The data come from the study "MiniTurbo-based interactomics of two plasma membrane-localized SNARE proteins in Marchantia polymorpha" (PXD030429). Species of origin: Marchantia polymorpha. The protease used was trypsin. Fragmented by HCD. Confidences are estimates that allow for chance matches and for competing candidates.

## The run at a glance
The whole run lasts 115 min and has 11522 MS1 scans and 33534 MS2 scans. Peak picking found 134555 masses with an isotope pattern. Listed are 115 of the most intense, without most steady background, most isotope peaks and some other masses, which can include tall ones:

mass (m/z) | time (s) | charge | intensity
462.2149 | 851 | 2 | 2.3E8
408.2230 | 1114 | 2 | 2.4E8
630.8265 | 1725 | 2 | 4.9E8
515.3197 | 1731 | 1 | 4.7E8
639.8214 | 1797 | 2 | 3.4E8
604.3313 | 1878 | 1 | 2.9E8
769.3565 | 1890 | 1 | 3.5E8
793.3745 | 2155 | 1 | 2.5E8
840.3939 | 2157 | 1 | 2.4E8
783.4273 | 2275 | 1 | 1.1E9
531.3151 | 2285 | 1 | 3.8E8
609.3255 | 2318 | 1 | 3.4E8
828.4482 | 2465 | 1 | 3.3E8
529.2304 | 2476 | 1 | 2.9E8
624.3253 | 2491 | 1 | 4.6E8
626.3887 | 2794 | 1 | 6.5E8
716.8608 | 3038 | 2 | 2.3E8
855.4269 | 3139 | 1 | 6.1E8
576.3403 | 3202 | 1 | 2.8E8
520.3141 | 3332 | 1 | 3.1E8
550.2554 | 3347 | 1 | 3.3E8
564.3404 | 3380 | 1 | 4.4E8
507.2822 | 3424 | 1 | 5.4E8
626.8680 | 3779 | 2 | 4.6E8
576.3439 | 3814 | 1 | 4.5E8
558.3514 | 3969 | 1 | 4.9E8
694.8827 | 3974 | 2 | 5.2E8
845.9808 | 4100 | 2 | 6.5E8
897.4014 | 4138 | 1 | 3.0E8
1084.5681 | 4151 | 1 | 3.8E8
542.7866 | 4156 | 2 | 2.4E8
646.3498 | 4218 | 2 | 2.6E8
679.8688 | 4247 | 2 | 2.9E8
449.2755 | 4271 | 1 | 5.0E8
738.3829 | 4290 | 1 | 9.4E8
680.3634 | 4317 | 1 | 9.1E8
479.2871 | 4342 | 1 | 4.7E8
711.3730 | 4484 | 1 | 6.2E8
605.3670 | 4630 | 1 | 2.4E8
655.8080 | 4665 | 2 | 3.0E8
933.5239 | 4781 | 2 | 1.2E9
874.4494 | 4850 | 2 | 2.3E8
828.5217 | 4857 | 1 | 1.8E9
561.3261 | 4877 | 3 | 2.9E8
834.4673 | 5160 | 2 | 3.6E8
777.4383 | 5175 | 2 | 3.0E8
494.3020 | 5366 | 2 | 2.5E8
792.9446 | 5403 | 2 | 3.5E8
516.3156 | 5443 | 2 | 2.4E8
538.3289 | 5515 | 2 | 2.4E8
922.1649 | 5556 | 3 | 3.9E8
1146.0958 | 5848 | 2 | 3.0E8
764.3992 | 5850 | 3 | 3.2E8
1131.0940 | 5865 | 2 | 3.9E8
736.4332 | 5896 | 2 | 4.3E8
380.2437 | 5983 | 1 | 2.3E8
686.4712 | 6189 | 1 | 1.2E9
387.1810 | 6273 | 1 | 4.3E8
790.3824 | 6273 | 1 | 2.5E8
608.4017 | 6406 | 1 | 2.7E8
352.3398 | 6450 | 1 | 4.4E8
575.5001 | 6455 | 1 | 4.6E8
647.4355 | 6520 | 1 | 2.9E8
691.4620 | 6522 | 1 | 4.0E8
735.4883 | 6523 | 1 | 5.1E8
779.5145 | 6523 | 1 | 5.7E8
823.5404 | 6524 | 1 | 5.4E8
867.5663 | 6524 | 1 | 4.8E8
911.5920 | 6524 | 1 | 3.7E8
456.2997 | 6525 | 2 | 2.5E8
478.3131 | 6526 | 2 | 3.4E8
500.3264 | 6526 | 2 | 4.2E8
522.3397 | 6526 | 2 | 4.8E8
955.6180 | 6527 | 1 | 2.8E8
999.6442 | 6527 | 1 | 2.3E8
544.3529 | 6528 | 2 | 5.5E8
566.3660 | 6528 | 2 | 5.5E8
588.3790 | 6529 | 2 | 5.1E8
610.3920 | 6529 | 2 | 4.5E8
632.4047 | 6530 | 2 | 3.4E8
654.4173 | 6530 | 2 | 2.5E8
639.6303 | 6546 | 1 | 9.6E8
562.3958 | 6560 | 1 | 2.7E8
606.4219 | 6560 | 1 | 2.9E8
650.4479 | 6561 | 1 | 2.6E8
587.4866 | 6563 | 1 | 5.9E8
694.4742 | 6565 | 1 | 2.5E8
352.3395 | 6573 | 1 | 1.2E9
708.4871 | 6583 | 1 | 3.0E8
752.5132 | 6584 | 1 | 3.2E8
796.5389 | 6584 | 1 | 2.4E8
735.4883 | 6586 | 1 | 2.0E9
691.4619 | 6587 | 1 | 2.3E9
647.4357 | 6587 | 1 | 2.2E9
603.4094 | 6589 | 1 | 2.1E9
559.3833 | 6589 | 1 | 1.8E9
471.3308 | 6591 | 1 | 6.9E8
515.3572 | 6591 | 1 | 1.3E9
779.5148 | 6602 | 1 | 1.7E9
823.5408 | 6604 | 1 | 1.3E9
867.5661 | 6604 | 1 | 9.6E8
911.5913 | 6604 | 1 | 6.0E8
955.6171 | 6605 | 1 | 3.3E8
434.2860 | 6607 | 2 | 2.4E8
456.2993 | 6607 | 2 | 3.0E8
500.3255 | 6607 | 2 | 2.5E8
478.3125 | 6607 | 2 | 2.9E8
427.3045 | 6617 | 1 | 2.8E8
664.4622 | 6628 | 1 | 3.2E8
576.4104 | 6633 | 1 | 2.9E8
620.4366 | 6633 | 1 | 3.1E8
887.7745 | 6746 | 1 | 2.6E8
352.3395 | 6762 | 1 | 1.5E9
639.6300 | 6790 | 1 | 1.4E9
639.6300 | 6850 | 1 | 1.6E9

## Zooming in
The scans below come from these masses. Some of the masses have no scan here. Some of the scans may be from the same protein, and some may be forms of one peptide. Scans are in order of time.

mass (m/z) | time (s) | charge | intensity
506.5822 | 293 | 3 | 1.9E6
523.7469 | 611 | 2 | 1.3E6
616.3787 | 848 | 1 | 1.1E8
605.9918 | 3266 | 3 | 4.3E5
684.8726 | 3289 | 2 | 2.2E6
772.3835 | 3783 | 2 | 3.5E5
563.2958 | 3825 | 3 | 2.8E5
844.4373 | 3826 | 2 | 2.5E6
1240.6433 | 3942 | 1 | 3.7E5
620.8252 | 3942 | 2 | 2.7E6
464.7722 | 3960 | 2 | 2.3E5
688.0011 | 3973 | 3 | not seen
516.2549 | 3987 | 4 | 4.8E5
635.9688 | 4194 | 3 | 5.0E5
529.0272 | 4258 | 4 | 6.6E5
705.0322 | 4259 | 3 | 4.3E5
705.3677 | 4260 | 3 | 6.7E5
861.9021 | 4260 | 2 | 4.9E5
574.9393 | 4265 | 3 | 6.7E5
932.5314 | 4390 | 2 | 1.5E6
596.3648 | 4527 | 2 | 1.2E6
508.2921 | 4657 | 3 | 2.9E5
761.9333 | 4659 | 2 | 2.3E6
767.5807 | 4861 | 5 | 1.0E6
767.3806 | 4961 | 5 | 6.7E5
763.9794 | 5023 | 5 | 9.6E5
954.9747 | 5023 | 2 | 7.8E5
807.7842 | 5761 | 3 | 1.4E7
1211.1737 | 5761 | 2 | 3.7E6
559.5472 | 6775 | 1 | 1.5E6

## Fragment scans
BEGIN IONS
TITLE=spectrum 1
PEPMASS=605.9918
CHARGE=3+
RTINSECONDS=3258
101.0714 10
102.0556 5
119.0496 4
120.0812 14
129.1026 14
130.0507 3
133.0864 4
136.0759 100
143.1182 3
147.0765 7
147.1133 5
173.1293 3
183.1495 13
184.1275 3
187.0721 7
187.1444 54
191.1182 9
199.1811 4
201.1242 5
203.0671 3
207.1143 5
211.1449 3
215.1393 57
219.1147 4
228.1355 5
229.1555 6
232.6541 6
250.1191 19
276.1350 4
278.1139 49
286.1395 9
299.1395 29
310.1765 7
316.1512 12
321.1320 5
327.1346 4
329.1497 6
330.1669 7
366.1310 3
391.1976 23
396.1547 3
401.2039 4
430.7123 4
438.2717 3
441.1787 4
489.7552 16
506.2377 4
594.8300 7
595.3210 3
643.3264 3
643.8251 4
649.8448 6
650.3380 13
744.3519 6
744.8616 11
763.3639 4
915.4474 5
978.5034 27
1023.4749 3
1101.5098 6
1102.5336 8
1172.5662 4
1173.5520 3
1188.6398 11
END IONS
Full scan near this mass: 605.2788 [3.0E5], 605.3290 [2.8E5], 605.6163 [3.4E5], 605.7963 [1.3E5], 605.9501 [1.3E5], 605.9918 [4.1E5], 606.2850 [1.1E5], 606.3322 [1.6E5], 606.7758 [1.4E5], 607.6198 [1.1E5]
Explained peaks: y1 +K 147.1133, y8 978.5034, y8++ 489.7552, y10 +PI 1188.6398, y10++ 594.8300, b2 +TL 215.1393, b3 +D 330.1669, b4 +A 401.2039, y1-H2O 129.1026, y11-H2O++ 649.8448, y11-NH3++ 650.3380, a2 187.1444, int(PI-CO) 183.1495, int(DA) 187.0721, int(PI) 211.1449, int(VQ) 228.1355, int(DAV) 286.1395, int(VQPI) 438.2717, immonium Q 101.0714, immonium E 102.0556, immonium Y 136.0759
Possible identities:
1. TLDAVQPIPESAQYRK (0.90)

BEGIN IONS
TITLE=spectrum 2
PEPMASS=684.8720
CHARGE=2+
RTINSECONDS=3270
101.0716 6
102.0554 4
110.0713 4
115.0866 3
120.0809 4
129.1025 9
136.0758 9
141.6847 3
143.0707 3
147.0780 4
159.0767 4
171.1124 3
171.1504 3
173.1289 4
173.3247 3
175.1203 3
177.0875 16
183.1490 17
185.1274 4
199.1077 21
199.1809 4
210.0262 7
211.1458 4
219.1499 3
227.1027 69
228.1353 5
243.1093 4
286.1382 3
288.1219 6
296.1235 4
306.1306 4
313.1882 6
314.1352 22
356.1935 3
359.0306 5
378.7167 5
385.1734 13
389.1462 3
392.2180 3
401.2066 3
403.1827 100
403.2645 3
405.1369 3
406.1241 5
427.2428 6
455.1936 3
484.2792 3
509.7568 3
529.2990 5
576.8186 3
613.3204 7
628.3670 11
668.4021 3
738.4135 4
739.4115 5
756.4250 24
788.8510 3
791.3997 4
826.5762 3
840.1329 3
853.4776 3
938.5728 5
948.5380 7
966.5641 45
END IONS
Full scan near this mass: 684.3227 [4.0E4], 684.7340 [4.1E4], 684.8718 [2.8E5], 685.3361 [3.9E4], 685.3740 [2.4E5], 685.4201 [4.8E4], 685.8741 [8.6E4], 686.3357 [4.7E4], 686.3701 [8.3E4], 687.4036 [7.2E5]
Explained peaks: y2 +SA 177.0875, y3 +E 306.1306, y4 +P 403.1827, y6 +PI 613.3204, b5 529.2990, b6 +V 628.3670, b7 +Q 756.4250, b7++ 378.7167, b8 +P 853.4776, b8++ 427.2428, b9 +I 966.5641, y2-H2O 159.0767, y3-H2O 288.1219, y4-H2O 385.1734, b7-H2O 738.4135, a9 938.5728, int(AV) 171.1124, int(PI-CO) 183.1490, int(PE-CO) 199.1077, int(PI) 211.1458, int(PE) 227.1027, int(VQ) 228.1353, int(DAV) 286.1382, int(PES-H2O) 296.1235, int(PES) 314.1352, int(TLDA) 401.2066, immonium Q 101.0716, immonium E 102.0554
Possible identities:
1. KTLDAVQPIPESA (0.99)

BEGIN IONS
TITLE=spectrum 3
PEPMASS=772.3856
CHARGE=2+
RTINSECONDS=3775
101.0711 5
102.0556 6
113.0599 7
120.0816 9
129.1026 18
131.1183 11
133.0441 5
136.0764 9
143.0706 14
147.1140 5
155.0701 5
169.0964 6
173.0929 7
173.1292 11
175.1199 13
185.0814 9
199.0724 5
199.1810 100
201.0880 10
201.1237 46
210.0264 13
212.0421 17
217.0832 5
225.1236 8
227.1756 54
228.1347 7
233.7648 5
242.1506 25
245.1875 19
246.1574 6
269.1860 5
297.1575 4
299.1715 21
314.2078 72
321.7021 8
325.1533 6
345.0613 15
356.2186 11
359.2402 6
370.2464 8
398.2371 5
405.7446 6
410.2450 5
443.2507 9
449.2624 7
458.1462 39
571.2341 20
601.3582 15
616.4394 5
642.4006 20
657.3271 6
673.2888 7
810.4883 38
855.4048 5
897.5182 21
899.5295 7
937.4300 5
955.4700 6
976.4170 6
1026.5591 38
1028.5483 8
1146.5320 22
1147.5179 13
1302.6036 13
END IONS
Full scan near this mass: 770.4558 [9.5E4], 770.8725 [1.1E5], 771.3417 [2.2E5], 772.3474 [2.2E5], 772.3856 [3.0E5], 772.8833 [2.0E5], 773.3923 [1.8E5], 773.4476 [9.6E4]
Explained peaks: y1 +R 175.1199, y2 +A 246.1574, y3 +L 359.2402, y8 976.4170, y10 +GL 1146.5320, y12 +GV 1302.6036, b2 +LQ 242.1506, b3 +G 299.1715, b4 +V 398.2371, b2-NH3 225.1236, a4 370.2464, immonium Q 101.0711, immonium E 102.0556
Possible identities:
1. LQGVGLEEDEDLAR (0.90)

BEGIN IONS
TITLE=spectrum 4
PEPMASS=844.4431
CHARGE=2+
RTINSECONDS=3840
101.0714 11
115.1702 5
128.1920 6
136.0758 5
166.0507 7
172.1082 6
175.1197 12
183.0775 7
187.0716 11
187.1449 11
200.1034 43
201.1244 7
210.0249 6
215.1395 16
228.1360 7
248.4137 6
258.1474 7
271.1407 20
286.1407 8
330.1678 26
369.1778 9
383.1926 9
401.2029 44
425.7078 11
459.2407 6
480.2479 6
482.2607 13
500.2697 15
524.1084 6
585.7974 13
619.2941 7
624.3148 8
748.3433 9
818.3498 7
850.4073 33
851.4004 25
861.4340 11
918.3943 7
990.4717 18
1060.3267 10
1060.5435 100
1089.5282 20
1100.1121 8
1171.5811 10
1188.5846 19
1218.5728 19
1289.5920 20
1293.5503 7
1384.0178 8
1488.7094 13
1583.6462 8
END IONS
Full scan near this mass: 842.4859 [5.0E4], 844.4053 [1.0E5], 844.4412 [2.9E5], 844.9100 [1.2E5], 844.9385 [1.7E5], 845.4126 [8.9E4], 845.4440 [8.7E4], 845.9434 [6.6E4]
Compared with scan 1, the neutral mass is about 128.08 Da lighter. Shared peaks include scan 1's b2, b3 and b4. Shifted by that mass, divided by the ion's charge: that scan's y8 to 850.4073 (y7 here), y8++ to 425.7078 (y7++ here), y10 to 1060.5435 (y9 here).
Explained peaks: y1 +R 175.1197, y5 624.3148, y7 +PE 850.4073, y7++ 425.7078, y9 +PI 1060.5435, b2 +TL 215.1395, b3 +D 330.1678, b4 +A 401.2029, b5 +V 500.2697, y10-NH3 1171.5811, y10-H2O++ 585.7974, b4-H2O 383.1926, b5-H2O 482.2607, a2 187.1449, int(AQ-CO) 172.1082, int(DA) 187.0716, int(AQ) 200.1034, int(VQ) 228.1360, int(DAV) 286.1407, immonium Q 101.0714, immonium Y 136.0758
Possible identities:
1. TLDAVQPIPESAQYR (0.90)

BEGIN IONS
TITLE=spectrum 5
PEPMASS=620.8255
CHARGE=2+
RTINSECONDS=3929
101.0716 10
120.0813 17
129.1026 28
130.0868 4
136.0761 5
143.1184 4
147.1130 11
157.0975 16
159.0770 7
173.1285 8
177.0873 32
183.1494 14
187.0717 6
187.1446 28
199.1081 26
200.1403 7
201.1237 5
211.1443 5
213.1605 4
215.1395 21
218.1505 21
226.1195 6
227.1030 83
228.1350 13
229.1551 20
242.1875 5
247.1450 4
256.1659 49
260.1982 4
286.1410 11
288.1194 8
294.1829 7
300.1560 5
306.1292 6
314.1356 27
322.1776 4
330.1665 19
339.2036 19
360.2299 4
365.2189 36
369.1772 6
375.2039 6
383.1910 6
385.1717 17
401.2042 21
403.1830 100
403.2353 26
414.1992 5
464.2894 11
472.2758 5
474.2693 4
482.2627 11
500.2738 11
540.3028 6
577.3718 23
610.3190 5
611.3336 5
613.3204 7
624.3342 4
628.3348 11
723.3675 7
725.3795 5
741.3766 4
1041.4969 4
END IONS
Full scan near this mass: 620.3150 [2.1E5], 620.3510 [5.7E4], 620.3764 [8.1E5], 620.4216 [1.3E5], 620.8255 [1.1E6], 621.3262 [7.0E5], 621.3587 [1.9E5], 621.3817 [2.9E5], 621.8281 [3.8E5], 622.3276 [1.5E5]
Against scan 2, this peptide measures about 128.09 Da lighter. The peaks in common include scan 2's y2, y3, y4 and y6. Moved by the same mass: scan 2's b5 to 401.2042 (b4 here), b6 to 500.2738 (b5 here), b7 to 628.3348 (b6 here), b8 to 725.3795 (b7 here).
Explained peaks: y2 +SA 177.0873, y3 +E 306.1292, y4 +P 403.1830, y6 +PI 613.3204, y7 +Q 741.3766, b2 +TL 215.1395, b3 +D 330.1665, b4 +A 401.2042, b5 +V 500.2738, b6 +Q 628.3348, b7 +P 725.3795, y2-H2O 159.0770, y3-H2O 288.1194, y4-H2O 385.1717, y7-H2O 723.3675, b4-H2O 383.1910, b5-H2O 482.2627, b6-H2O 610.3190, a2 187.1446, a5 472.2758, int(DAV) 286.1410, int(LDA) 300.1560, int(PES) 314.1356, int(QPI) 339.2036, int(DAVQ) 414.1992, immonium Q 101.0716
Possible identities:
1. TLDAVQPIPESA (0.99)

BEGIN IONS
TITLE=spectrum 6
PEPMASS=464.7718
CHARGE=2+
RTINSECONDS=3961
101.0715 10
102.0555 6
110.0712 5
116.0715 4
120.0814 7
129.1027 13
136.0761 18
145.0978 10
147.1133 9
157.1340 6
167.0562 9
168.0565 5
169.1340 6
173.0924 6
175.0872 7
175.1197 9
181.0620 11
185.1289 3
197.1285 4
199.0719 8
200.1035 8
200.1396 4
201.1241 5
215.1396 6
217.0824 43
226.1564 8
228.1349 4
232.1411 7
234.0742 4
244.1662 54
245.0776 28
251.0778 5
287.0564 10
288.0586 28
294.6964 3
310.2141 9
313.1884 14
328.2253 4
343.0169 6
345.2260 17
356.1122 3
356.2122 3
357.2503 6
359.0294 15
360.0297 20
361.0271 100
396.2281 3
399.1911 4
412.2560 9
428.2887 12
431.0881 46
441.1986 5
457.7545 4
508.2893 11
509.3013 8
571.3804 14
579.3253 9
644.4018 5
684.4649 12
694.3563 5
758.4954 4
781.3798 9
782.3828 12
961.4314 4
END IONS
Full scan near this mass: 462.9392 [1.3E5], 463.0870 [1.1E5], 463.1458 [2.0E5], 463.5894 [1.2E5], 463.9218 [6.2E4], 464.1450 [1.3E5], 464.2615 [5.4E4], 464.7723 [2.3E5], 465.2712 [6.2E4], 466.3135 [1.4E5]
Explained peaks: y1 +K 147.1133, y2 +P 244.1662, y3 +I 357.2503, y5 +TL 571.3804, y6 +L 684.4649, b2 +DE 245.0776, y1-H2O 129.1027, y2-H2O 226.1564, b4-H2O 441.1986, a2 217.0824, int(LTL-H2O) 310.2141, int(LTL) 328.2253, immonium E 102.0555
Possible identities:
1. DELTLIPK (0.98)
Likely co-fragmented peptide: IAQVPVSDAYLGR (3+, m/z 463.59): y1 175.1197, b2 185.1289, y2 232.1411, b3 313.1884, y3 345.2260, b4 412.2560, y4 508.2893, y5 579.3253, y6 694.3563

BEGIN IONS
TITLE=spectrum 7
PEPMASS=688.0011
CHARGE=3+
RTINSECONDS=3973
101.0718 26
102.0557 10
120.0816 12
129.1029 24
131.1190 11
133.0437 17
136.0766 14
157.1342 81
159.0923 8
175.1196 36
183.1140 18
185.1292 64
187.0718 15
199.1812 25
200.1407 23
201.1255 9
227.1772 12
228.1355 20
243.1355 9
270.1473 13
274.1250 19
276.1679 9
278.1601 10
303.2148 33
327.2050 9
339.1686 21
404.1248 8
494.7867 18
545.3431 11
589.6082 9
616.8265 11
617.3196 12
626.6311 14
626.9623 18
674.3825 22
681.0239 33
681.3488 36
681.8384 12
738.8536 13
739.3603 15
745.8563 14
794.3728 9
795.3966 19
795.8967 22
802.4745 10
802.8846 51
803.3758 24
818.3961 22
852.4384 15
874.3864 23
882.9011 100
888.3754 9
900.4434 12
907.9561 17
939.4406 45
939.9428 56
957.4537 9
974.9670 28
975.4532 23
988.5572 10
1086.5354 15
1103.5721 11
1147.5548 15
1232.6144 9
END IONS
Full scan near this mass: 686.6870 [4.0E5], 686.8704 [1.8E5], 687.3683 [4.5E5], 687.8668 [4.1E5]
Explained peaks: y1 +R 175.1196, y2 +K 303.2148, y4 +IE 545.3431, y5 +E 674.3825, y6 +K 802.4745, y7 +W 988.5572, y7++ 494.7867, y8 +D 1103.5721, y9 +E 1232.6144, y9++ 616.8265, y10++ +E 681.3488, y11++ +E 745.8563, y12++ +N 802.8846, y13++ +C(cam) 882.9011, y14++ +I 939.4406, y14+++ 626.6311, y15++ +A 974.9670, b2 +LA 185.1292, y12-NH3++ 794.3728, y13-NH3++ 874.3864, a2 157.1342, int(EI) 243.1355, int(IC(cam)) 274.1250, int(C(cam)NE) 404.1248, immonium E 102.0557, immonium C(cam) 133.0437, immonium W 159.0923, y14+++ iso1 626.9623, y14++ iso1 939.9428
Possible identities:
1. LAIC(cam)NEEEDWKEIEKR (0.99)

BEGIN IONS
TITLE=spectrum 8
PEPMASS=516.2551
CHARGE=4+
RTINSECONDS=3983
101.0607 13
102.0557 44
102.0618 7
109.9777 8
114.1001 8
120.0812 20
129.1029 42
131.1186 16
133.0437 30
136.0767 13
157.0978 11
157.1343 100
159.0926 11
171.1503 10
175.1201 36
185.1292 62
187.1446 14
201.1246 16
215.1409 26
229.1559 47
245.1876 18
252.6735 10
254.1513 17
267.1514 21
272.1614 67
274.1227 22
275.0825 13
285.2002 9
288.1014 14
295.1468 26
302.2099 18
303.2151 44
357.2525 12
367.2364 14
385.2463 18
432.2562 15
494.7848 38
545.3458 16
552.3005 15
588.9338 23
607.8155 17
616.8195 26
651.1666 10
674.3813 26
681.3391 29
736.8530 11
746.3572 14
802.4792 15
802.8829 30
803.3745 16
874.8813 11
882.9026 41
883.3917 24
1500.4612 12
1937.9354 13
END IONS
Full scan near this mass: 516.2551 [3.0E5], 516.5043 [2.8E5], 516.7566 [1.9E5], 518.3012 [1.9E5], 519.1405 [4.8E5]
Same neutral mass as scan 7, in a different charge state and at about the same time. Recurring here: that scan's y4, y5, y6, y7++, y9++, y10++, y12++ and y13++.
Explained peaks: y1 +R 175.1201, y2 +K 303.2151, y3 +E 432.2562, y4 +I 545.3458, y5 +E 674.3813, y6 +K 802.4792, y7++ +W 494.7848, y8++ +D 552.3005, y9++ +E 616.8195, y10++ +E 681.3391, y12++ +NE 802.8829, y13++ +C(cam) 882.9026, y13+++ 588.9338, b2 +LA 185.1292, y9-H2O++ 607.8155, y11-H2O++ 736.8530, a2 157.1343, int(IC(cam)) 274.1227, int(C(cam)N) 275.0825, immonium E 102.0557, immonium C(cam) 133.0437, immonium W 159.0926
Possible identities:
1. LAIC(cam)NEEEDWKEIEKR (0.99)

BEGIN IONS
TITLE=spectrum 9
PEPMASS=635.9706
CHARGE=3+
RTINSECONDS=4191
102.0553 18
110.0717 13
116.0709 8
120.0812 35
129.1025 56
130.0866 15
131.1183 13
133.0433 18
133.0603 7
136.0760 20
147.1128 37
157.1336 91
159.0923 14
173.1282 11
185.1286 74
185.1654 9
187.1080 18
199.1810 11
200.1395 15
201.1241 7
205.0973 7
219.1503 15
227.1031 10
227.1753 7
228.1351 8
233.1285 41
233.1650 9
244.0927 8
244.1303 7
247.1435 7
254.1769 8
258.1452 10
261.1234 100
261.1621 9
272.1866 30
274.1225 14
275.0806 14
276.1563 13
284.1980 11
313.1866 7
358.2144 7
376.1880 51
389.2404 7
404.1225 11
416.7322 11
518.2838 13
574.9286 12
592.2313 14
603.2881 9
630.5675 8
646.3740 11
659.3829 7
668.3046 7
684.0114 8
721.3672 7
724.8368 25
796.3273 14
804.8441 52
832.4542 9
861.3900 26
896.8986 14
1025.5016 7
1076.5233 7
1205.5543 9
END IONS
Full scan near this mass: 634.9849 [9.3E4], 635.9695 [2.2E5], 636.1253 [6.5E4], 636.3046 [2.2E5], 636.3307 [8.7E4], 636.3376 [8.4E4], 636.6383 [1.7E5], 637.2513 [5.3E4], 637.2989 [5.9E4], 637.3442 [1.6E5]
Compared with scan 7, the neutral mass is about 156.09 Da lighter. Recurring here: scan 7's b2. Shifted by that mass, divided by the ion's charge: that scan's y5 to 518.2838 (y4 here), y6 to 646.3740 (y5 here), y7 to 832.4542 (y6 here), y7++ to 416.7322 (y6++ here), y9 to 1076.5233 (y8 here).
Explained peaks: y1 +K 147.1128, y2 +E 276.1563, y3 +I 389.2404, y4 +E 518.2838, y5 +K 646.3740, y6 +W 832.4542, y6++ 416.7322, y8 +ED 1076.5233, y9 +E 1205.5543, y9++ 603.2881, y11++ +NE 724.8368, y12++ +C(cam) 804.8441, y13++ +I 861.3900, y14++ +A 896.8986, b2 +LA 185.1286, y1-H2O 129.1025, y1-NH3 130.0866, y2-H2O 258.1452, y12-NH3++ 796.3273, a2 157.1336, int(C(cam)NE) 404.1225, immonium E 102.0553, immonium C(cam) 133.0433, immonium W 159.0923
Possible identities:
1. LAIC(cam)NEEEDWKEIEK (0.99)

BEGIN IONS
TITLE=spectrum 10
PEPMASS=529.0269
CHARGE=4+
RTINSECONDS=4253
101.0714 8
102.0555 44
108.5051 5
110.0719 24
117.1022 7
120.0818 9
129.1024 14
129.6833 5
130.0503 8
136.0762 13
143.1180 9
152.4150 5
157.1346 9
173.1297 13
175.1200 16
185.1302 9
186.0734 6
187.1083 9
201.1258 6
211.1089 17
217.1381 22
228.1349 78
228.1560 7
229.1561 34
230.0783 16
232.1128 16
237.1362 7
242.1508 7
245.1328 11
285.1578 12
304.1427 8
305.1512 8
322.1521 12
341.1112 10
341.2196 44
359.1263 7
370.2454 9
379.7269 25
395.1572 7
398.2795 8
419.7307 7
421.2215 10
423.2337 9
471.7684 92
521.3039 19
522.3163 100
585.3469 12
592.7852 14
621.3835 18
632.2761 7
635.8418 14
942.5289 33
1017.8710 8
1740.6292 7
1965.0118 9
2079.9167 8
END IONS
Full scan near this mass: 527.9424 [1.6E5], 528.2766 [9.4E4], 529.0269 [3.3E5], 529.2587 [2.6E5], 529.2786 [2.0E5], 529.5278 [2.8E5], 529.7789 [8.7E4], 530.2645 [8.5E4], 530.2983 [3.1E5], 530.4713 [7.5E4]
Explained peaks: y1 +R 175.1200, y4 +PLH 522.3163, y5 +V 621.3835, y6++ +H 379.7269, y8 +PS 942.5289, y8++ 471.7684, y9++ +V 521.3039, y11++ +ND 635.8418, b2 +VQ 228.1349, b3 +I 341.2196, b5 +MI 585.3469, b2-NH3 211.1089, int(IM-CO) 217.1381, int(ND) 230.0783, int(HV) 237.1362, int(QI) 242.1508, int(IM) 245.1328, int(PSH-H2O) 304.1427, int(PSH) 322.1521, int(VPSH) 421.2215, immonium Q 101.0714, immonium E 102.0555, immonium H 110.0719
Possible identities:
1. VQIMIEENDVPSHVPLHR (0.99)

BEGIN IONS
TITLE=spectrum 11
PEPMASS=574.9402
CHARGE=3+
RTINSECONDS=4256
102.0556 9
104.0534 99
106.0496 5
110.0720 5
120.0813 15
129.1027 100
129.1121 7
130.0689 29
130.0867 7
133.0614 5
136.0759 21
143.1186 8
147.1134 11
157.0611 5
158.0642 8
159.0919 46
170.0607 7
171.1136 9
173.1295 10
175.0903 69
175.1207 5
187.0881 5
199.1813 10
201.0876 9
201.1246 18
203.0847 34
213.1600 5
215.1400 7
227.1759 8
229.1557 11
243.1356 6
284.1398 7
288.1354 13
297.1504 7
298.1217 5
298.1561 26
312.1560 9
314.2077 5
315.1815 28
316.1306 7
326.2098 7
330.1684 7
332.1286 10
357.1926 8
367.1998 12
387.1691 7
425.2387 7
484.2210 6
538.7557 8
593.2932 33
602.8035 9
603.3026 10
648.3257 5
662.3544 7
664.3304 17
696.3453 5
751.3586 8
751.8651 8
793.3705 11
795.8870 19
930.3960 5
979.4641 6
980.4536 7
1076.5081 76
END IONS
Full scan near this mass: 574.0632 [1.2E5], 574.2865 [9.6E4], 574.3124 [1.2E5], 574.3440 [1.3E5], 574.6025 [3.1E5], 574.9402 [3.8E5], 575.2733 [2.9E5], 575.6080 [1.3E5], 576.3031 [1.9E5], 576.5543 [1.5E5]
Explained peaks: y1 +K 147.1134, y3 +GY 367.1998, y5 +PE 593.2932, y5++ 297.1504, y6 +A 664.3304, y7 +E 793.3705, y8 +W 979.4641, y9 +P 1076.5081, y9++ 538.7557, y10++ +K 602.8035, y13++ +AEW 795.8870, b2 +MA 203.0847, b3 +E 332.1286, y1-H2O 129.1027, y1-NH3 130.0867, y12-H2O++ 751.3586, a2 175.0903, int(AE) 201.0876, int(PW) 284.1398, int(EW-CO) 288.1354, int(WK) 315.1815, int(EW) 316.1306, int(AEW) 387.1691, int(PWEA) 484.2210, immonium E 102.0556, immonium M 104.0534, immonium Y 136.0759, immonium W 159.0919, y10++ iso1 603.3026, y12-H2O++ iso1 751.8651
Possible identities:
1. MAEWKPWEAPEGYK selected as M+1 (0.99)

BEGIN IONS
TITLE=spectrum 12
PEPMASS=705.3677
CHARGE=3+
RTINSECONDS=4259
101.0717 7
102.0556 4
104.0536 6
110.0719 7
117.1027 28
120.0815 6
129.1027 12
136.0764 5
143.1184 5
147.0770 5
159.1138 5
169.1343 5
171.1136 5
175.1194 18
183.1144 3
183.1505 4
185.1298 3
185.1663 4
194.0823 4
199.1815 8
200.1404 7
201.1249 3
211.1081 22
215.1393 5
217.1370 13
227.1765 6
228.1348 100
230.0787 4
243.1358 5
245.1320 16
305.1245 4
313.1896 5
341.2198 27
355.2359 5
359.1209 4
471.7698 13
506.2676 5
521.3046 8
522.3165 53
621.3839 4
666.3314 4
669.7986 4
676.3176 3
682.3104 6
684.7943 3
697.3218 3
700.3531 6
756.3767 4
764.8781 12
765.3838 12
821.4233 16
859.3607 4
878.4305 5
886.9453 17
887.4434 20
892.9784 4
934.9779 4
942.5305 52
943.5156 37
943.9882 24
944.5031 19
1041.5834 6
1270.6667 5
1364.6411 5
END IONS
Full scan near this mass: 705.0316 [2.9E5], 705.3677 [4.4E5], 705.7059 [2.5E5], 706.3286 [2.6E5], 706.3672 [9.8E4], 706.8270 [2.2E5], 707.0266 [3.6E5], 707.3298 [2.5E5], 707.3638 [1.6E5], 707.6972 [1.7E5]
Explained peaks: y1 +R 175.1194, y4 +PLH 522.3165, y5 +V 621.3839, y8 +PSH 942.5305, y8++ 471.7698, y9++ +V 521.3046, y11 +ND 1270.6667, y12++ +E 700.3531, y13++ +E 764.8781, y14++ +I 821.4233, y15++ +M 886.9453, b2 +VQ 228.1348, b3 +I 341.2198, y15-NH3++ 878.4305, y16-NH3++ 934.9779, b2-NH3 211.1081, a2 200.1404, int(IE-CO) 215.1393, int(IM-CO) 217.1370, int(ND) 230.0787, int(IE) 243.1358, int(IM) 245.1320, int(END) 359.1209, immonium Q 101.0717, immonium E 102.0556, immonium M 104.0536, immonium H 110.0719, y13++ iso1 765.3838, y15++ iso1 887.4434
Possible identities:
1. VQIMIEENDVPSHVPLHR selected as M+1 (0.99)

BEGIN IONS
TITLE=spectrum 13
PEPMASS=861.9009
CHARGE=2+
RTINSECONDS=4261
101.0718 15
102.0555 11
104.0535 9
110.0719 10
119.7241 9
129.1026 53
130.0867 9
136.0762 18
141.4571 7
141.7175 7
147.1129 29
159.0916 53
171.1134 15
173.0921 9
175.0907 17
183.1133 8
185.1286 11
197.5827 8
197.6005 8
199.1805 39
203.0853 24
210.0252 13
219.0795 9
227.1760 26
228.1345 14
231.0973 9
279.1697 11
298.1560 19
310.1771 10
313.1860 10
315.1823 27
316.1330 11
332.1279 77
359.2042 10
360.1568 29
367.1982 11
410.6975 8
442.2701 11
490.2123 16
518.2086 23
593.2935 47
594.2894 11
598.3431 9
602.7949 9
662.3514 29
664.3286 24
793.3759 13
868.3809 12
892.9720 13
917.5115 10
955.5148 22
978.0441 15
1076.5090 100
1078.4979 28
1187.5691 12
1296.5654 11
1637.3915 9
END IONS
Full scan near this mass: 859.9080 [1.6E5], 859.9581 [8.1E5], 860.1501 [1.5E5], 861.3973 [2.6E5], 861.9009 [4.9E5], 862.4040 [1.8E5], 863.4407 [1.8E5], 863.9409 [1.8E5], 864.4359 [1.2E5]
Explained peaks: y1 +K 147.1129, y2 +Y 310.1771, y3 +G 367.1982, y5 +PE 593.2935, y6 +A 664.3286, y7 +E 793.3759, y9 +PW 1076.5090, b2 +MA 203.0853, b3 +E 332.1279, b4 +W 518.2086, y1-H2O 129.1026, y1-NH3 130.0867, y10-NH3 1187.5691, y10-NH3++ 594.2894, a2 175.0907, a4 490.2123, int(WK) 315.1823, immonium E 102.0555, immonium M 104.0535, immonium Y 136.0762, immonium W 159.0916
Possible identities:
1. MAEWKPWEAPEGYK selected as M+1 (0.90)

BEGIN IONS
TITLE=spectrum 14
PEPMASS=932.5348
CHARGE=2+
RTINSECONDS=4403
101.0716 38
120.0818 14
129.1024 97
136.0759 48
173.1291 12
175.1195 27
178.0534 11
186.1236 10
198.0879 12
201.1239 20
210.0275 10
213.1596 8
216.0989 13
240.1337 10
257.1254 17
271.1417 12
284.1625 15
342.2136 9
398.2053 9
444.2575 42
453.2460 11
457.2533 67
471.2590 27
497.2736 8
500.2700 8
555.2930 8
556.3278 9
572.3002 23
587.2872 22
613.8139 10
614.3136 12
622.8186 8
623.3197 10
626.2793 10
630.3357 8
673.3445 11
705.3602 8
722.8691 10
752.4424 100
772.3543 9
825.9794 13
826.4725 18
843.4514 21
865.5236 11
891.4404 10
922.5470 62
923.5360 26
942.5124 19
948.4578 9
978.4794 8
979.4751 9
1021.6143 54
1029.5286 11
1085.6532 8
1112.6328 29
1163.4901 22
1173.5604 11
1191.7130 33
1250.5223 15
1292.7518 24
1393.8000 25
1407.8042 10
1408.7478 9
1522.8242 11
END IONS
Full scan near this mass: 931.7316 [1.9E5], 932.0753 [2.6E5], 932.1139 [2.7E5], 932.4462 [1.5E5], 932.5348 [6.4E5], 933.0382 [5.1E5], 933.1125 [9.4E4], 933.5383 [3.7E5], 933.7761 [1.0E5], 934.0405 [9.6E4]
Explained peaks: y1 +R 175.1195, y4 +PNA 457.2533, y5 +V 556.3278, y7 +PV 752.4424, y8 +L 865.5236, y9 +G 922.5470, y10 +V 1021.6143, y12 +GI 1191.7130, y13 +T 1292.7518, y14 +T 1393.8000, y16++ +KE 825.9794, b4 342.2136, b5 +E 471.2590, b6 +T 572.3002, b7 +T 673.3445, b9 +GI 843.4514, b10 +V 942.5124, b11++ +G 500.2700, b12 +L 1112.6328, b15 +PVV 1407.8042, b5-H2O 453.2460, a3 186.1236, p-H2O++ 923.5360, int(IV) 213.1596
Possible identities:
1. GGVKETTGIVGLPVVPNAR (0.99)

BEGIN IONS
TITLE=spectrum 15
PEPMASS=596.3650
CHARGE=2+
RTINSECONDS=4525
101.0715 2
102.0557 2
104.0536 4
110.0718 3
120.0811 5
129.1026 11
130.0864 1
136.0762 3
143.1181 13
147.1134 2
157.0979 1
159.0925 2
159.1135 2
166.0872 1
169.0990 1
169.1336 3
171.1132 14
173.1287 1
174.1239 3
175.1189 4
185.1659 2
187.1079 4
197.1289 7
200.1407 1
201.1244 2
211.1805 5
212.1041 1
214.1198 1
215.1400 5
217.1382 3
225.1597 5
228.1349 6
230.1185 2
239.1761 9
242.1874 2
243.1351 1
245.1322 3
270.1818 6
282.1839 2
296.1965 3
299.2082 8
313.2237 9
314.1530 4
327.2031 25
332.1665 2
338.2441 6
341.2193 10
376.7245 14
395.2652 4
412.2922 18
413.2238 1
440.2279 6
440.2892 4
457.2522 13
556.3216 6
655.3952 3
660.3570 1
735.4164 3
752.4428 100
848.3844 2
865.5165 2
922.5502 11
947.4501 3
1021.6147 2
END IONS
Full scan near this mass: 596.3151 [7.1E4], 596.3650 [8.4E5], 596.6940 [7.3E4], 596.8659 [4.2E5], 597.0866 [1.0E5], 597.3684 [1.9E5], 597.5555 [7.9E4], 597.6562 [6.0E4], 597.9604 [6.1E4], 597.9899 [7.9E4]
Compared with scan 14, the neutral mass is about 672.34 Da lighter. Shared peaks include scan 14's y1, y4, y5, y7, y9 and y10. Shifted by that mass: scan 14's b9 to 171.1132 (b2 here), b12 to 440.2892 (b5 here).
Explained peaks: y1 +R 175.1189, y4 +PNA 457.2522, y5 +V 556.3216, y6 +V 655.3952, y7 +P 752.4428, y7++ 376.7245, y9 +GL 922.5502, y10 +V 1021.6147, b2 +GI 171.1132, b3 +V 270.1818, b4 +G 327.2031, b5 +L 440.2892, y4-NH3 440.2279, y7-NH3 735.4164, a2 143.1181, a3 242.1874, a4 299.2082, a5 412.2922, int(VG-CO) 129.1026, int(VG) 157.0979, int(PV-CO) 169.1336, int(PV) 197.1289, int(PN) 212.1041, int(PVV) 296.1965
Possible identities:
1. GIVGLPVVPNAR (0.99)

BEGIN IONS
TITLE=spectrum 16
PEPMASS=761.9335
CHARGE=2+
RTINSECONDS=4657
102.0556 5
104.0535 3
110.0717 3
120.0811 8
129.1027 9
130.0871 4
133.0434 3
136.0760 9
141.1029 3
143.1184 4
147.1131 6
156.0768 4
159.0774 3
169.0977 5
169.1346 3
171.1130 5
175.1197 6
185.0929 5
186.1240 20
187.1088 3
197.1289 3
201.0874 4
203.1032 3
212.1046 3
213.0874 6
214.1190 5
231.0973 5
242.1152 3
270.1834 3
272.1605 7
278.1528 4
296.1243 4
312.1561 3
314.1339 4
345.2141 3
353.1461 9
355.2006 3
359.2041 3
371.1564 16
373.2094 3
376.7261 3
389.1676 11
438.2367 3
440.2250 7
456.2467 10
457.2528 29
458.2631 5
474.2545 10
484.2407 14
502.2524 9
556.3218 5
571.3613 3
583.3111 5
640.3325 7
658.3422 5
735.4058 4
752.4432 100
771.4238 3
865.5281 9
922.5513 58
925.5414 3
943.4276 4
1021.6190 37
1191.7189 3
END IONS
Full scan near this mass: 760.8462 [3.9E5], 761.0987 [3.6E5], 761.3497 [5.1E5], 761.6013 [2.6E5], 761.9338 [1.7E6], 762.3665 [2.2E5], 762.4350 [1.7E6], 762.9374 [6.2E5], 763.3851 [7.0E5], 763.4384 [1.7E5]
Relative to scan 15, the neutral mass is about 331.14 Da heavier. The peaks in common include scan 15's y1, y4, y5, y7, y7++, y9 and y10. Shifted by that mass: that scan's b2 to 502.2524 (b5 here), b4 to 658.3422 (b7 here), b5 to 771.4238 (b8 here).
Explained peaks: y1 +R 175.1197, y4 +PNA 457.2528, y5 +V 556.3218, y7 +PV 752.4432, y7++ 376.7261, y8 +L 865.5281, y9 +G 922.5513, y10 +V 1021.6190, y12 +GI 1191.7189, b2 +ET 231.0973, b4 +TG 389.1676, b5 +I 502.2524, b7 +VG 658.3422, b8 +L 771.4238, y4-NH3 440.2250, b2-H2O 213.0874, b3-H2O 314.1339, b4-H2O 371.1564, b5-H2O 484.2407, b6-H2O 583.3111, b7-H2O 640.3325, a1 102.0556, a2 203.1032, a5 474.2545, int(GI-CO) 143.1184, int(TG) 159.0774, int(PV-CO) 169.1346, int(GI) 171.1130, int(PV) 197.1289, int(PN) 212.1046, int(GIV) 270.1834, int(TGI) 272.1605, int(TTGI) 373.2094
Possible identities:
1. ETTGIVGLPVVPNAR (0.99)

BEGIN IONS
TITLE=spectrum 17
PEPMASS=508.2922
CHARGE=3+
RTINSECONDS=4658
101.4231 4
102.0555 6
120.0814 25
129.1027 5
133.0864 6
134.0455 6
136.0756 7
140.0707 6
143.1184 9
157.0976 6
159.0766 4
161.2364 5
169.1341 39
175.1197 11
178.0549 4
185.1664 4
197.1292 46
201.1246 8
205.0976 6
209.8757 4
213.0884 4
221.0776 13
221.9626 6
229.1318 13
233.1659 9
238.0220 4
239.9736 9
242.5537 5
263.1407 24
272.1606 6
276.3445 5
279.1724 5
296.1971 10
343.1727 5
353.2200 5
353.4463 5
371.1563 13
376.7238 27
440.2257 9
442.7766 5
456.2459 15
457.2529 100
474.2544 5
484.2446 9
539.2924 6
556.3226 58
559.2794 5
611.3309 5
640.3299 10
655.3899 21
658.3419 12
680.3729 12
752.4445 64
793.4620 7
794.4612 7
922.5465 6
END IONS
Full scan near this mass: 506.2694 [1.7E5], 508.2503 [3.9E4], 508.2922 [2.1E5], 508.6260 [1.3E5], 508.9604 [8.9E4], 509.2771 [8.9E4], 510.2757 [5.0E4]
The same neutral mass as scan 16, at another charge and at about the same time. Recurring here: scan 16's b7, y1, y4, y5, y7, y7++ and y9.
Explained peaks: y1 +R 175.1197, y4 +PNA 457.2529, y4++ 229.1318, y5 +V 556.3226, y6 +V 655.3899, y7 +P 752.4445, y7++ 376.7238, y9 +GL 922.5465, b7 658.3419, y3-NH3 343.1727, y4-NH3 440.2257, y5-NH3 539.2924, b2-H2O 213.0884, b4-H2O 371.1563, b5-H2O 484.2446, b7-H2O 640.3299, a1 102.0555, int(VG-CO) 129.1027, int(VG) 157.0976, int(TG) 159.0766, int(PV-CO) 169.1341, int(PV) 197.1292, int(TGI) 272.1606, int(PVV) 296.1971
Possible identities:
1. ETTGIVGLPVVPNAR (0.99)

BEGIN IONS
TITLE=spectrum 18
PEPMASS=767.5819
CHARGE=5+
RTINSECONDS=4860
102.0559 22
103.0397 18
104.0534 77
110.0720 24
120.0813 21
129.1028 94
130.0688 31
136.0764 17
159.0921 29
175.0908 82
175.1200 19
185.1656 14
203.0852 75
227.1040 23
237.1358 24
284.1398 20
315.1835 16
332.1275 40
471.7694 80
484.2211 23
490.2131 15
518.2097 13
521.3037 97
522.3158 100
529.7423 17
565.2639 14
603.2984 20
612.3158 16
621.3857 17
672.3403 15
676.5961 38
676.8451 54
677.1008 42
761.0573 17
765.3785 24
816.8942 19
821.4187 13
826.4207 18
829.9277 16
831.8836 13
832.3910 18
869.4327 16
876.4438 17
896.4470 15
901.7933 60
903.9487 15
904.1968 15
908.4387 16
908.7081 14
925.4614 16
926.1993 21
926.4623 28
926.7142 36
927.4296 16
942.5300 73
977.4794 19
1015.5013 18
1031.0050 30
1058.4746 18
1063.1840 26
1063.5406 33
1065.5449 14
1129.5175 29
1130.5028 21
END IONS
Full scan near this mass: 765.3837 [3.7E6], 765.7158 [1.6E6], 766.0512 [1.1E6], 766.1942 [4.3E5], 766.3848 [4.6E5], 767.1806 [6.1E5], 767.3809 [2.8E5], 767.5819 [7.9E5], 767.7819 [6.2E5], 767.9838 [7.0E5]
Explained peaks: y1 +R 175.1200, y4 +PLH 522.3158, y5 +V 621.3857, y8 +PSH 942.5300, y8++ 471.7694, y9++ +V 521.3037, y14++ 821.4187, y17++ +QIM(ox) 1015.5013, y21+++ 826.4207, y22+++ +E 869.4327, y23+++ +P 901.7933, y24+++ +A 925.4614, b2 +MA 203.0852, b3 +E 332.1275, b4 +W 518.2097, b8 1058.4746, b8++ 529.7423, b9 +A 1129.5175, b9++ 565.2639, a2 175.0908, a4 490.2131, int(PE) 227.1040, int(HV) 237.1358, int(PW) 284.1398, int(WK) 315.1835, int(PWEA) 484.2211, immonium E 102.0559, immonium M 104.0534, immonium H 110.0720, immonium Y 136.0764, immonium W 159.0921
Possible identities:
1. MAEWKPWEAPEGYKVQIM(ox)IEENDVPSHVPLHR selected as M+2 (0.85)
2. anything else (0.15)

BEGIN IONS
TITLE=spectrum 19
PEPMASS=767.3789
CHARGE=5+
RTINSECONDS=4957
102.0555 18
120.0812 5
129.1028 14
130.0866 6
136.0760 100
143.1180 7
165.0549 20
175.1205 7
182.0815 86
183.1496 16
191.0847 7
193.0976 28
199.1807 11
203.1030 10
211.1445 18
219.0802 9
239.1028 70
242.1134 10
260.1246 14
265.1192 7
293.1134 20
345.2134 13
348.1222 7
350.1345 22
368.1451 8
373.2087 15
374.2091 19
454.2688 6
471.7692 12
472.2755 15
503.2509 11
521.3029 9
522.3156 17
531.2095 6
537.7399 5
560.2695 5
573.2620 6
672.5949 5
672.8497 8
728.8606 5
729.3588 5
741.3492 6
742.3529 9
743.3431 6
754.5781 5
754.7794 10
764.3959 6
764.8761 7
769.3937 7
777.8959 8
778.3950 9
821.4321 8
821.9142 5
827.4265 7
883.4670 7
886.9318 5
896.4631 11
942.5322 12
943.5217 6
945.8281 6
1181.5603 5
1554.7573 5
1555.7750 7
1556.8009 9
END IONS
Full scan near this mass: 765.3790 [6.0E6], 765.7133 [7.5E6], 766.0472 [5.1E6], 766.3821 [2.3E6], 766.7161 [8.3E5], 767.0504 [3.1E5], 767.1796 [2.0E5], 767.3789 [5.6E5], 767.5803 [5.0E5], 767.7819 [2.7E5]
Explained peaks: y1 +R 175.1205, y4 +PLH 522.3156, y8 942.5322, y8++ 471.7692, y9++ +V 521.3029, y13++ 764.8761, y14++ +I 821.4321, y15++ +M 886.9318, y23+++ 896.4631, b2 +M(ox)A 219.0802, b3 +E 348.1222, b8++ 537.7399, b9++ +A 573.2620, b6-H2O 741.3492, a2 191.0847, int(EGY) 350.1345, immonium E 102.0555, immonium Y 136.0760, y8++ iso1 472.2755, b6-H2O iso1 742.3529
Possible identities:
1. M(ox)AEWKPWEAPEGYKVQIMIEENDVPSHVPLHR selected as M+1 (0.85)
2. anything else (0.15)

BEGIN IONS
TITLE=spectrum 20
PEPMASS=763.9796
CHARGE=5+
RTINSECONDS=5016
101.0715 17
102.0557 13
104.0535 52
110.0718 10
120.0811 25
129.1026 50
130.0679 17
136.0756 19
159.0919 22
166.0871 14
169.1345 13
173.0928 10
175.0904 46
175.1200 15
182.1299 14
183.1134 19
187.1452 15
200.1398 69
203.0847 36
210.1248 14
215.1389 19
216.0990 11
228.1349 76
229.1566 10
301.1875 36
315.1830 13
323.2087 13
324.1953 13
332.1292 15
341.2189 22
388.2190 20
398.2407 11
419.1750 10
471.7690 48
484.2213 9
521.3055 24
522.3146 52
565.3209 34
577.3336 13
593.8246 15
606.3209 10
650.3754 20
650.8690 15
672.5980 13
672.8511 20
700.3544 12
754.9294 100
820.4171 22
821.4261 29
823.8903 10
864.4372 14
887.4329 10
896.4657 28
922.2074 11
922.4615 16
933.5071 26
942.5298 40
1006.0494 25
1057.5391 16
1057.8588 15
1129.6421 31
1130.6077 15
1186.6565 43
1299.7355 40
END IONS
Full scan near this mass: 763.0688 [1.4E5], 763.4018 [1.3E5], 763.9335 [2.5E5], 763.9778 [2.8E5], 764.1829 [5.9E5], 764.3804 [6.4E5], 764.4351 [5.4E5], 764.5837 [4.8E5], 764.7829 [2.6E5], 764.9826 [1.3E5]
Against scan 10, the neutral mass is about 1702.78 Da heavier. The peaks in common include that scan's y1, y4, y8, y8++ and y9++.
Explained peaks: y1 +R 175.1200, y4 +PLH 522.3146, y8 942.5298, y8++ 471.7690, y9++ +V 521.3055, y12++ +END 700.3544, y14++ +IE 821.4261, y23+++ 896.4657, y27+++ 1057.5391, b2 +MA 203.0847, b3 +E 332.1292, b22+++ 887.4329, a2 175.0904, int(VQI) 341.2189, int(PWEA) 484.2213, immonium Q 101.0715, immonium E 102.0557, immonium M 104.0535, immonium H 110.0718, immonium Y 136.0756, immonium W 159.0919
Possible identities:
1. MAEWKPWEAPEGYKVQIMIEENDVPSHVPLHR (0.90)

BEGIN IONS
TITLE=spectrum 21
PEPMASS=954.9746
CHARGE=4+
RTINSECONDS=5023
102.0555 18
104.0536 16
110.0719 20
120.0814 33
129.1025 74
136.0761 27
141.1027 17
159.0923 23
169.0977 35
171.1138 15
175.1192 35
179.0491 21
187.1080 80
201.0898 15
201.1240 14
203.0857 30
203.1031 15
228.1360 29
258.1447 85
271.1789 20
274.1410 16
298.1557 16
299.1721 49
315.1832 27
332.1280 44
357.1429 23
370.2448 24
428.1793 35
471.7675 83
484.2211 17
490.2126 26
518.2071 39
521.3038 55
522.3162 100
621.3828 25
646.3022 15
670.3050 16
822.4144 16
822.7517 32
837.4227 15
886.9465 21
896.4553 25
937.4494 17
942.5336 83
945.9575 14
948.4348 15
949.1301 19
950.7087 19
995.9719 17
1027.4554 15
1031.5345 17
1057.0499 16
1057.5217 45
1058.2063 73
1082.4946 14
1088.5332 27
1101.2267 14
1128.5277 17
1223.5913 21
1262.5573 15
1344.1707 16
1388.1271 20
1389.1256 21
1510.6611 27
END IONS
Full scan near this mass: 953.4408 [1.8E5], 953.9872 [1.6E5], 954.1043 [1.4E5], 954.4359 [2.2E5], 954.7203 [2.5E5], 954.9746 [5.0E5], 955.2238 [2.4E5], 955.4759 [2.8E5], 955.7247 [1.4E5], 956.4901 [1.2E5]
Explained peaks: y1 +R 175.1192, y4 +PLH 522.3162, y5 +V 621.3828, y8 +PSH 942.5336, y8++ 471.7675, y9++ +V 521.3038, y15++ 886.9465, y18++ +VQI 1057.0499, y23++ 1344.1707, y23+++ 896.4553, y27+++ 1057.5217, b2 +MA 203.0857, b3 +E 332.1280, b4 +W 518.2071, b5 +K 646.3022, b23++ 1388.1271, a4 490.2126, int(PWEA) 484.2211, immonium E 102.0555, immonium M 104.0536, immonium H 110.0719, immonium Y 136.0761, immonium W 159.0923
Possible identities:
1. MAEWKPWEAPEGYKVQIMIEENDVPSHVPLHR selected as M+1 (0.90)

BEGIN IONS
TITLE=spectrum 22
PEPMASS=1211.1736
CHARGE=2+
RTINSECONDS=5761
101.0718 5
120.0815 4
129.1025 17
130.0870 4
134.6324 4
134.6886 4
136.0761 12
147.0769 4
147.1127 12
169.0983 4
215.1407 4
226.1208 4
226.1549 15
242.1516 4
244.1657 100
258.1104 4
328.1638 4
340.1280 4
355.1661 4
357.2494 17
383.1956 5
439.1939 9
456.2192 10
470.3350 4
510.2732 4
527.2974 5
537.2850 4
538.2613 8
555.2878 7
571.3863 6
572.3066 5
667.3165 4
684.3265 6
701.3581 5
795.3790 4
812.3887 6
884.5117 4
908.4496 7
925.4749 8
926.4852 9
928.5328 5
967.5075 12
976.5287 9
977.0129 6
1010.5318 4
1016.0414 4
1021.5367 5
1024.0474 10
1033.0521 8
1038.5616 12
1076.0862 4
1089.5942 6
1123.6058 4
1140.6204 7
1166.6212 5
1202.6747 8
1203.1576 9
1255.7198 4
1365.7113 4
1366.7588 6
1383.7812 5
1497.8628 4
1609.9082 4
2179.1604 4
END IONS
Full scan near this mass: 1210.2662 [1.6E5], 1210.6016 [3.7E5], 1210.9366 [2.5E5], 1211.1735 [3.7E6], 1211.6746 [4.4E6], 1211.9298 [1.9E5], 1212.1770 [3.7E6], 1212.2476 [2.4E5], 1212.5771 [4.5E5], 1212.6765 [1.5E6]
Compared with scan 6, this peptide measures about 1492.80 Da heavier. Recurring here: scan 6's y1, y2, y3 and y5.
Explained peaks: y1 +K 147.1127, y2 +P 244.1657, y3 +I 357.2494, y4 +L 470.3350, y5 +T 571.3863, y8 +DEL 928.5328, y11 +QAK 1255.7198, y12 +Q 1383.7812, b4 328.1638, b5 +Q 456.2192, b6 +V 555.2878, b7 +E 684.3265, b8 +Q 812.3887, b9 +L 925.4749, b10 +I 1038.5616, b11 +Q 1166.6212, b13 +QA 1365.7113, b19++ 1033.0521, b20++ +I 1089.5942, y1-NH3 130.0870, y2-H2O 226.1549, y12-NH3 1366.7588, b5-NH3 439.1939, b6-H2O 537.2850, b6-NH3 538.2613, b9-NH3 908.4496, b10-NH3 1021.5367, b18-H2O++ 967.5075, b19-H2O++ 1024.0474, a2 129.1025, a6 527.2974, p-NH3++ 1202.6747, int(LT) 215.1407, int(QL) 242.1516, int(EQ) 258.1104, immonium Q 101.0718, b9 iso1 926.4852
Possible identities:
1. VGNGQVEQLIQQAKDELTLIPK (0.99)

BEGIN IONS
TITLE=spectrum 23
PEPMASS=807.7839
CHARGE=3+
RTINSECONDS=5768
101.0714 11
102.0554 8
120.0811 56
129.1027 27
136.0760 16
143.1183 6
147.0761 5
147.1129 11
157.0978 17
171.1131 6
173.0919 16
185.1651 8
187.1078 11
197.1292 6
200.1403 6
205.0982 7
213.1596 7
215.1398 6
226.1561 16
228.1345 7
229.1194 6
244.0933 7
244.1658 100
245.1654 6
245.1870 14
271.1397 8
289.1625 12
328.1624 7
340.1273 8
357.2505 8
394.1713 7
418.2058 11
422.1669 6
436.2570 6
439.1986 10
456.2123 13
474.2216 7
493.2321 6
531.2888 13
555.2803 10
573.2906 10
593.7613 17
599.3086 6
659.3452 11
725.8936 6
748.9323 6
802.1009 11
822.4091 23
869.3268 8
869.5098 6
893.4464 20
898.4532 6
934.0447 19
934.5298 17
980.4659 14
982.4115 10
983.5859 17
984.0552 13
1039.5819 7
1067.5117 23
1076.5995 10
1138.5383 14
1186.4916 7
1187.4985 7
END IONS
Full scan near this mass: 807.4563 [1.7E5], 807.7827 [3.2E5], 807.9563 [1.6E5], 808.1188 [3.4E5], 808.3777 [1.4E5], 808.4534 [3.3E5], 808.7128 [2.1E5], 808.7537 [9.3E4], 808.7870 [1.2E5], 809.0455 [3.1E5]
Same neutral mass as scan 22, at another charge and at about the same time. The peaks in common include that scan's b4, b6, y1, y2 and y3.
Explained peaks: y1 +K 147.1129, y2 +P 244.1658, y3 +I 357.2505, y13++ 748.9323, y15++ +QL 869.5098, y16++ +E 934.0447, b2 +VG 157.0978, b3 +N 271.1397, b4 +G 328.1624, b6 +QV 555.2803, y2-H2O 226.1561, b5-NH3 439.1986, a2 129.1027, p-NH3+++ 802.1009, immonium Q 101.0714, immonium E 102.0554
Possible identities:
1. VGNGQVEQLIQQAKDELTLIPK (0.90)

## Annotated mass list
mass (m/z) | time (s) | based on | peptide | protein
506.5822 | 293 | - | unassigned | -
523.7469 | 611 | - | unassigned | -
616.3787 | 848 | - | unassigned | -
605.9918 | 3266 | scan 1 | TLDAVQPIPESAQYRK | NADH dehydrogenase [ubiquinone] 1 alpha subcomplex subunit 5 (A0A176VJ67)
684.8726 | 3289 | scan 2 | KTLDAVQPIPESA | NADH dehydrogenase [ubiquinone] 1 alpha subcomplex subunit 5 (A0A176VJ67)
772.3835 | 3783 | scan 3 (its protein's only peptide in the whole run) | LQGVGLEEDEDLAR | Uncharacterized protein (A0A176VI04) (rests on one peptide)
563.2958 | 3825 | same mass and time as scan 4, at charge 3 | TLDAVQPIPESAQYR | NADH dehydrogenase [ubiquinone] 1 alpha subcomplex subunit 5 (A0A176VJ67)
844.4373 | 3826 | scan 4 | TLDAVQPIPESAQYR | NADH dehydrogenase [ubiquinone] 1 alpha subcomplex subunit 5 (A0A176VJ67)
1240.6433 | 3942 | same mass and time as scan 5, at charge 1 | TLDAVQPIPESA | NADH dehydrogenase [ubiquinone] 1 alpha subcomplex subunit 5 (A0A176VJ67)
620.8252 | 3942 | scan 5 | TLDAVQPIPESA | NADH dehydrogenase [ubiquinone] 1 alpha subcomplex subunit 5 (A0A176VJ67)
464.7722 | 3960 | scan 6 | DELTLIPK | NADH dehydrogenase [ubiquinone] 1 alpha subcomplex subunit 5 (A0A176VJ67)
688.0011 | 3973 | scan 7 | LAIC(cam)NEEEDWKEIEKR | NADH dehydrogenase [ubiquinone] 1 alpha subcomplex subunit 5 (A0A176VJ67)
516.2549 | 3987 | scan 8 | LAIC(cam)NEEEDWKEIEKR | NADH dehydrogenase [ubiquinone] 1 alpha subcomplex subunit 5 (A0A176VJ67)
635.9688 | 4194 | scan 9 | LAIC(cam)NEEEDWKEIEK | NADH dehydrogenase [ubiquinone] 1 alpha subcomplex subunit 5 (A0A176VJ67)
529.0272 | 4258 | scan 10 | VQIMIEENDVPSHVPLHR | NADH dehydrogenase [ubiquinone] 1 alpha subcomplex subunit 5 (A0A176VJ67)
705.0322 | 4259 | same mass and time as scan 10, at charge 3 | VQIMIEENDVPSHVPLHR | NADH dehydrogenase [ubiquinone] 1 alpha subcomplex subunit 5 (A0A176VJ67)
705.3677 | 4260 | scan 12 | VQIMIEENDVPSHVPLHR selected as M+1 | NADH dehydrogenase [ubiquinone] 1 alpha subcomplex subunit 5 (A0A176VJ67)
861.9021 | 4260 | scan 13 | MAEWKPWEAPEGYK selected as M+1 | NADH dehydrogenase [ubiquinone] 1 alpha subcomplex subunit 5 (A0A176VJ67)
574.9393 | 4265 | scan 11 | MAEWKPWEAPEGYK selected as M+1 | NADH dehydrogenase [ubiquinone] 1 alpha subcomplex subunit 5 (A0A176VJ67)
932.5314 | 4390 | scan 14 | GGVKETTGIVGLPVVPNAR | NADH dehydrogenase [ubiquinone] 1 alpha subcomplex subunit 5 (A0A176VJ67)
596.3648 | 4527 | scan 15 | GIVGLPVVPNAR | NADH dehydrogenase [ubiquinone] 1 alpha subcomplex subunit 5 (A0A176VJ67)
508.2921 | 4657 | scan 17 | ETTGIVGLPVVPNAR | NADH dehydrogenase [ubiquinone] 1 alpha subcomplex subunit 5 (A0A176VJ67)
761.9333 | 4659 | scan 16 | ETTGIVGLPVVPNAR | NADH dehydrogenase [ubiquinone] 1 alpha subcomplex subunit 5 (A0A176VJ67)
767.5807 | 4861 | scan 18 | MAEWKPWEAPEGYKVQIM(ox)IEENDVPSHVPLHR selected as M+2 | NADH dehydrogenase [ubiquinone] 1 alpha subcomplex subunit 5 (A0A176VJ67)
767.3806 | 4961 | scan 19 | M(ox)AEWKPWEAPEGYKVQIMIEENDVPSHVPLHR selected as M+1 | NADH dehydrogenase [ubiquinone] 1 alpha subcomplex subunit 5 (A0A176VJ67)
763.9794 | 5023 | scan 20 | MAEWKPWEAPEGYKVQIMIEENDVPSHVPLHR | NADH dehydrogenase [ubiquinone] 1 alpha subcomplex subunit 5 (A0A176VJ67)
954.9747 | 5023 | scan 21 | MAEWKPWEAPEGYKVQIMIEENDVPSHVPLHR selected as M+1 | NADH dehydrogenase [ubiquinone] 1 alpha subcomplex subunit 5 (A0A176VJ67)
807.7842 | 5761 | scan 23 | VGNGQVEQLIQQAKDELTLIPK | NADH dehydrogenase [ubiquinone] 1 alpha subcomplex subunit 5 (A0A176VJ67)
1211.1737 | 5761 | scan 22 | VGNGQVEQLIQQAKDELTLIPK | NADH dehydrogenase [ubiquinone] 1 alpha subcomplex subunit 5 (A0A176VJ67)
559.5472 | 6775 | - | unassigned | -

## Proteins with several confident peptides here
- Scans 1, 2, 4, 5, 6, 7, 8, 9, 10, 11, 12, 13, 14, 15, 16, 17, 18, 19, 20, 21, 22 and 23: 14 peptides of NADH dehydrogenase [ubiquinone] 1 alpha subcomplex subunit 5 (AXG93_2024s1100, A0A176VJ67). These scans cover residues 12-30, 39-55 and 65-134 of its 134 residues.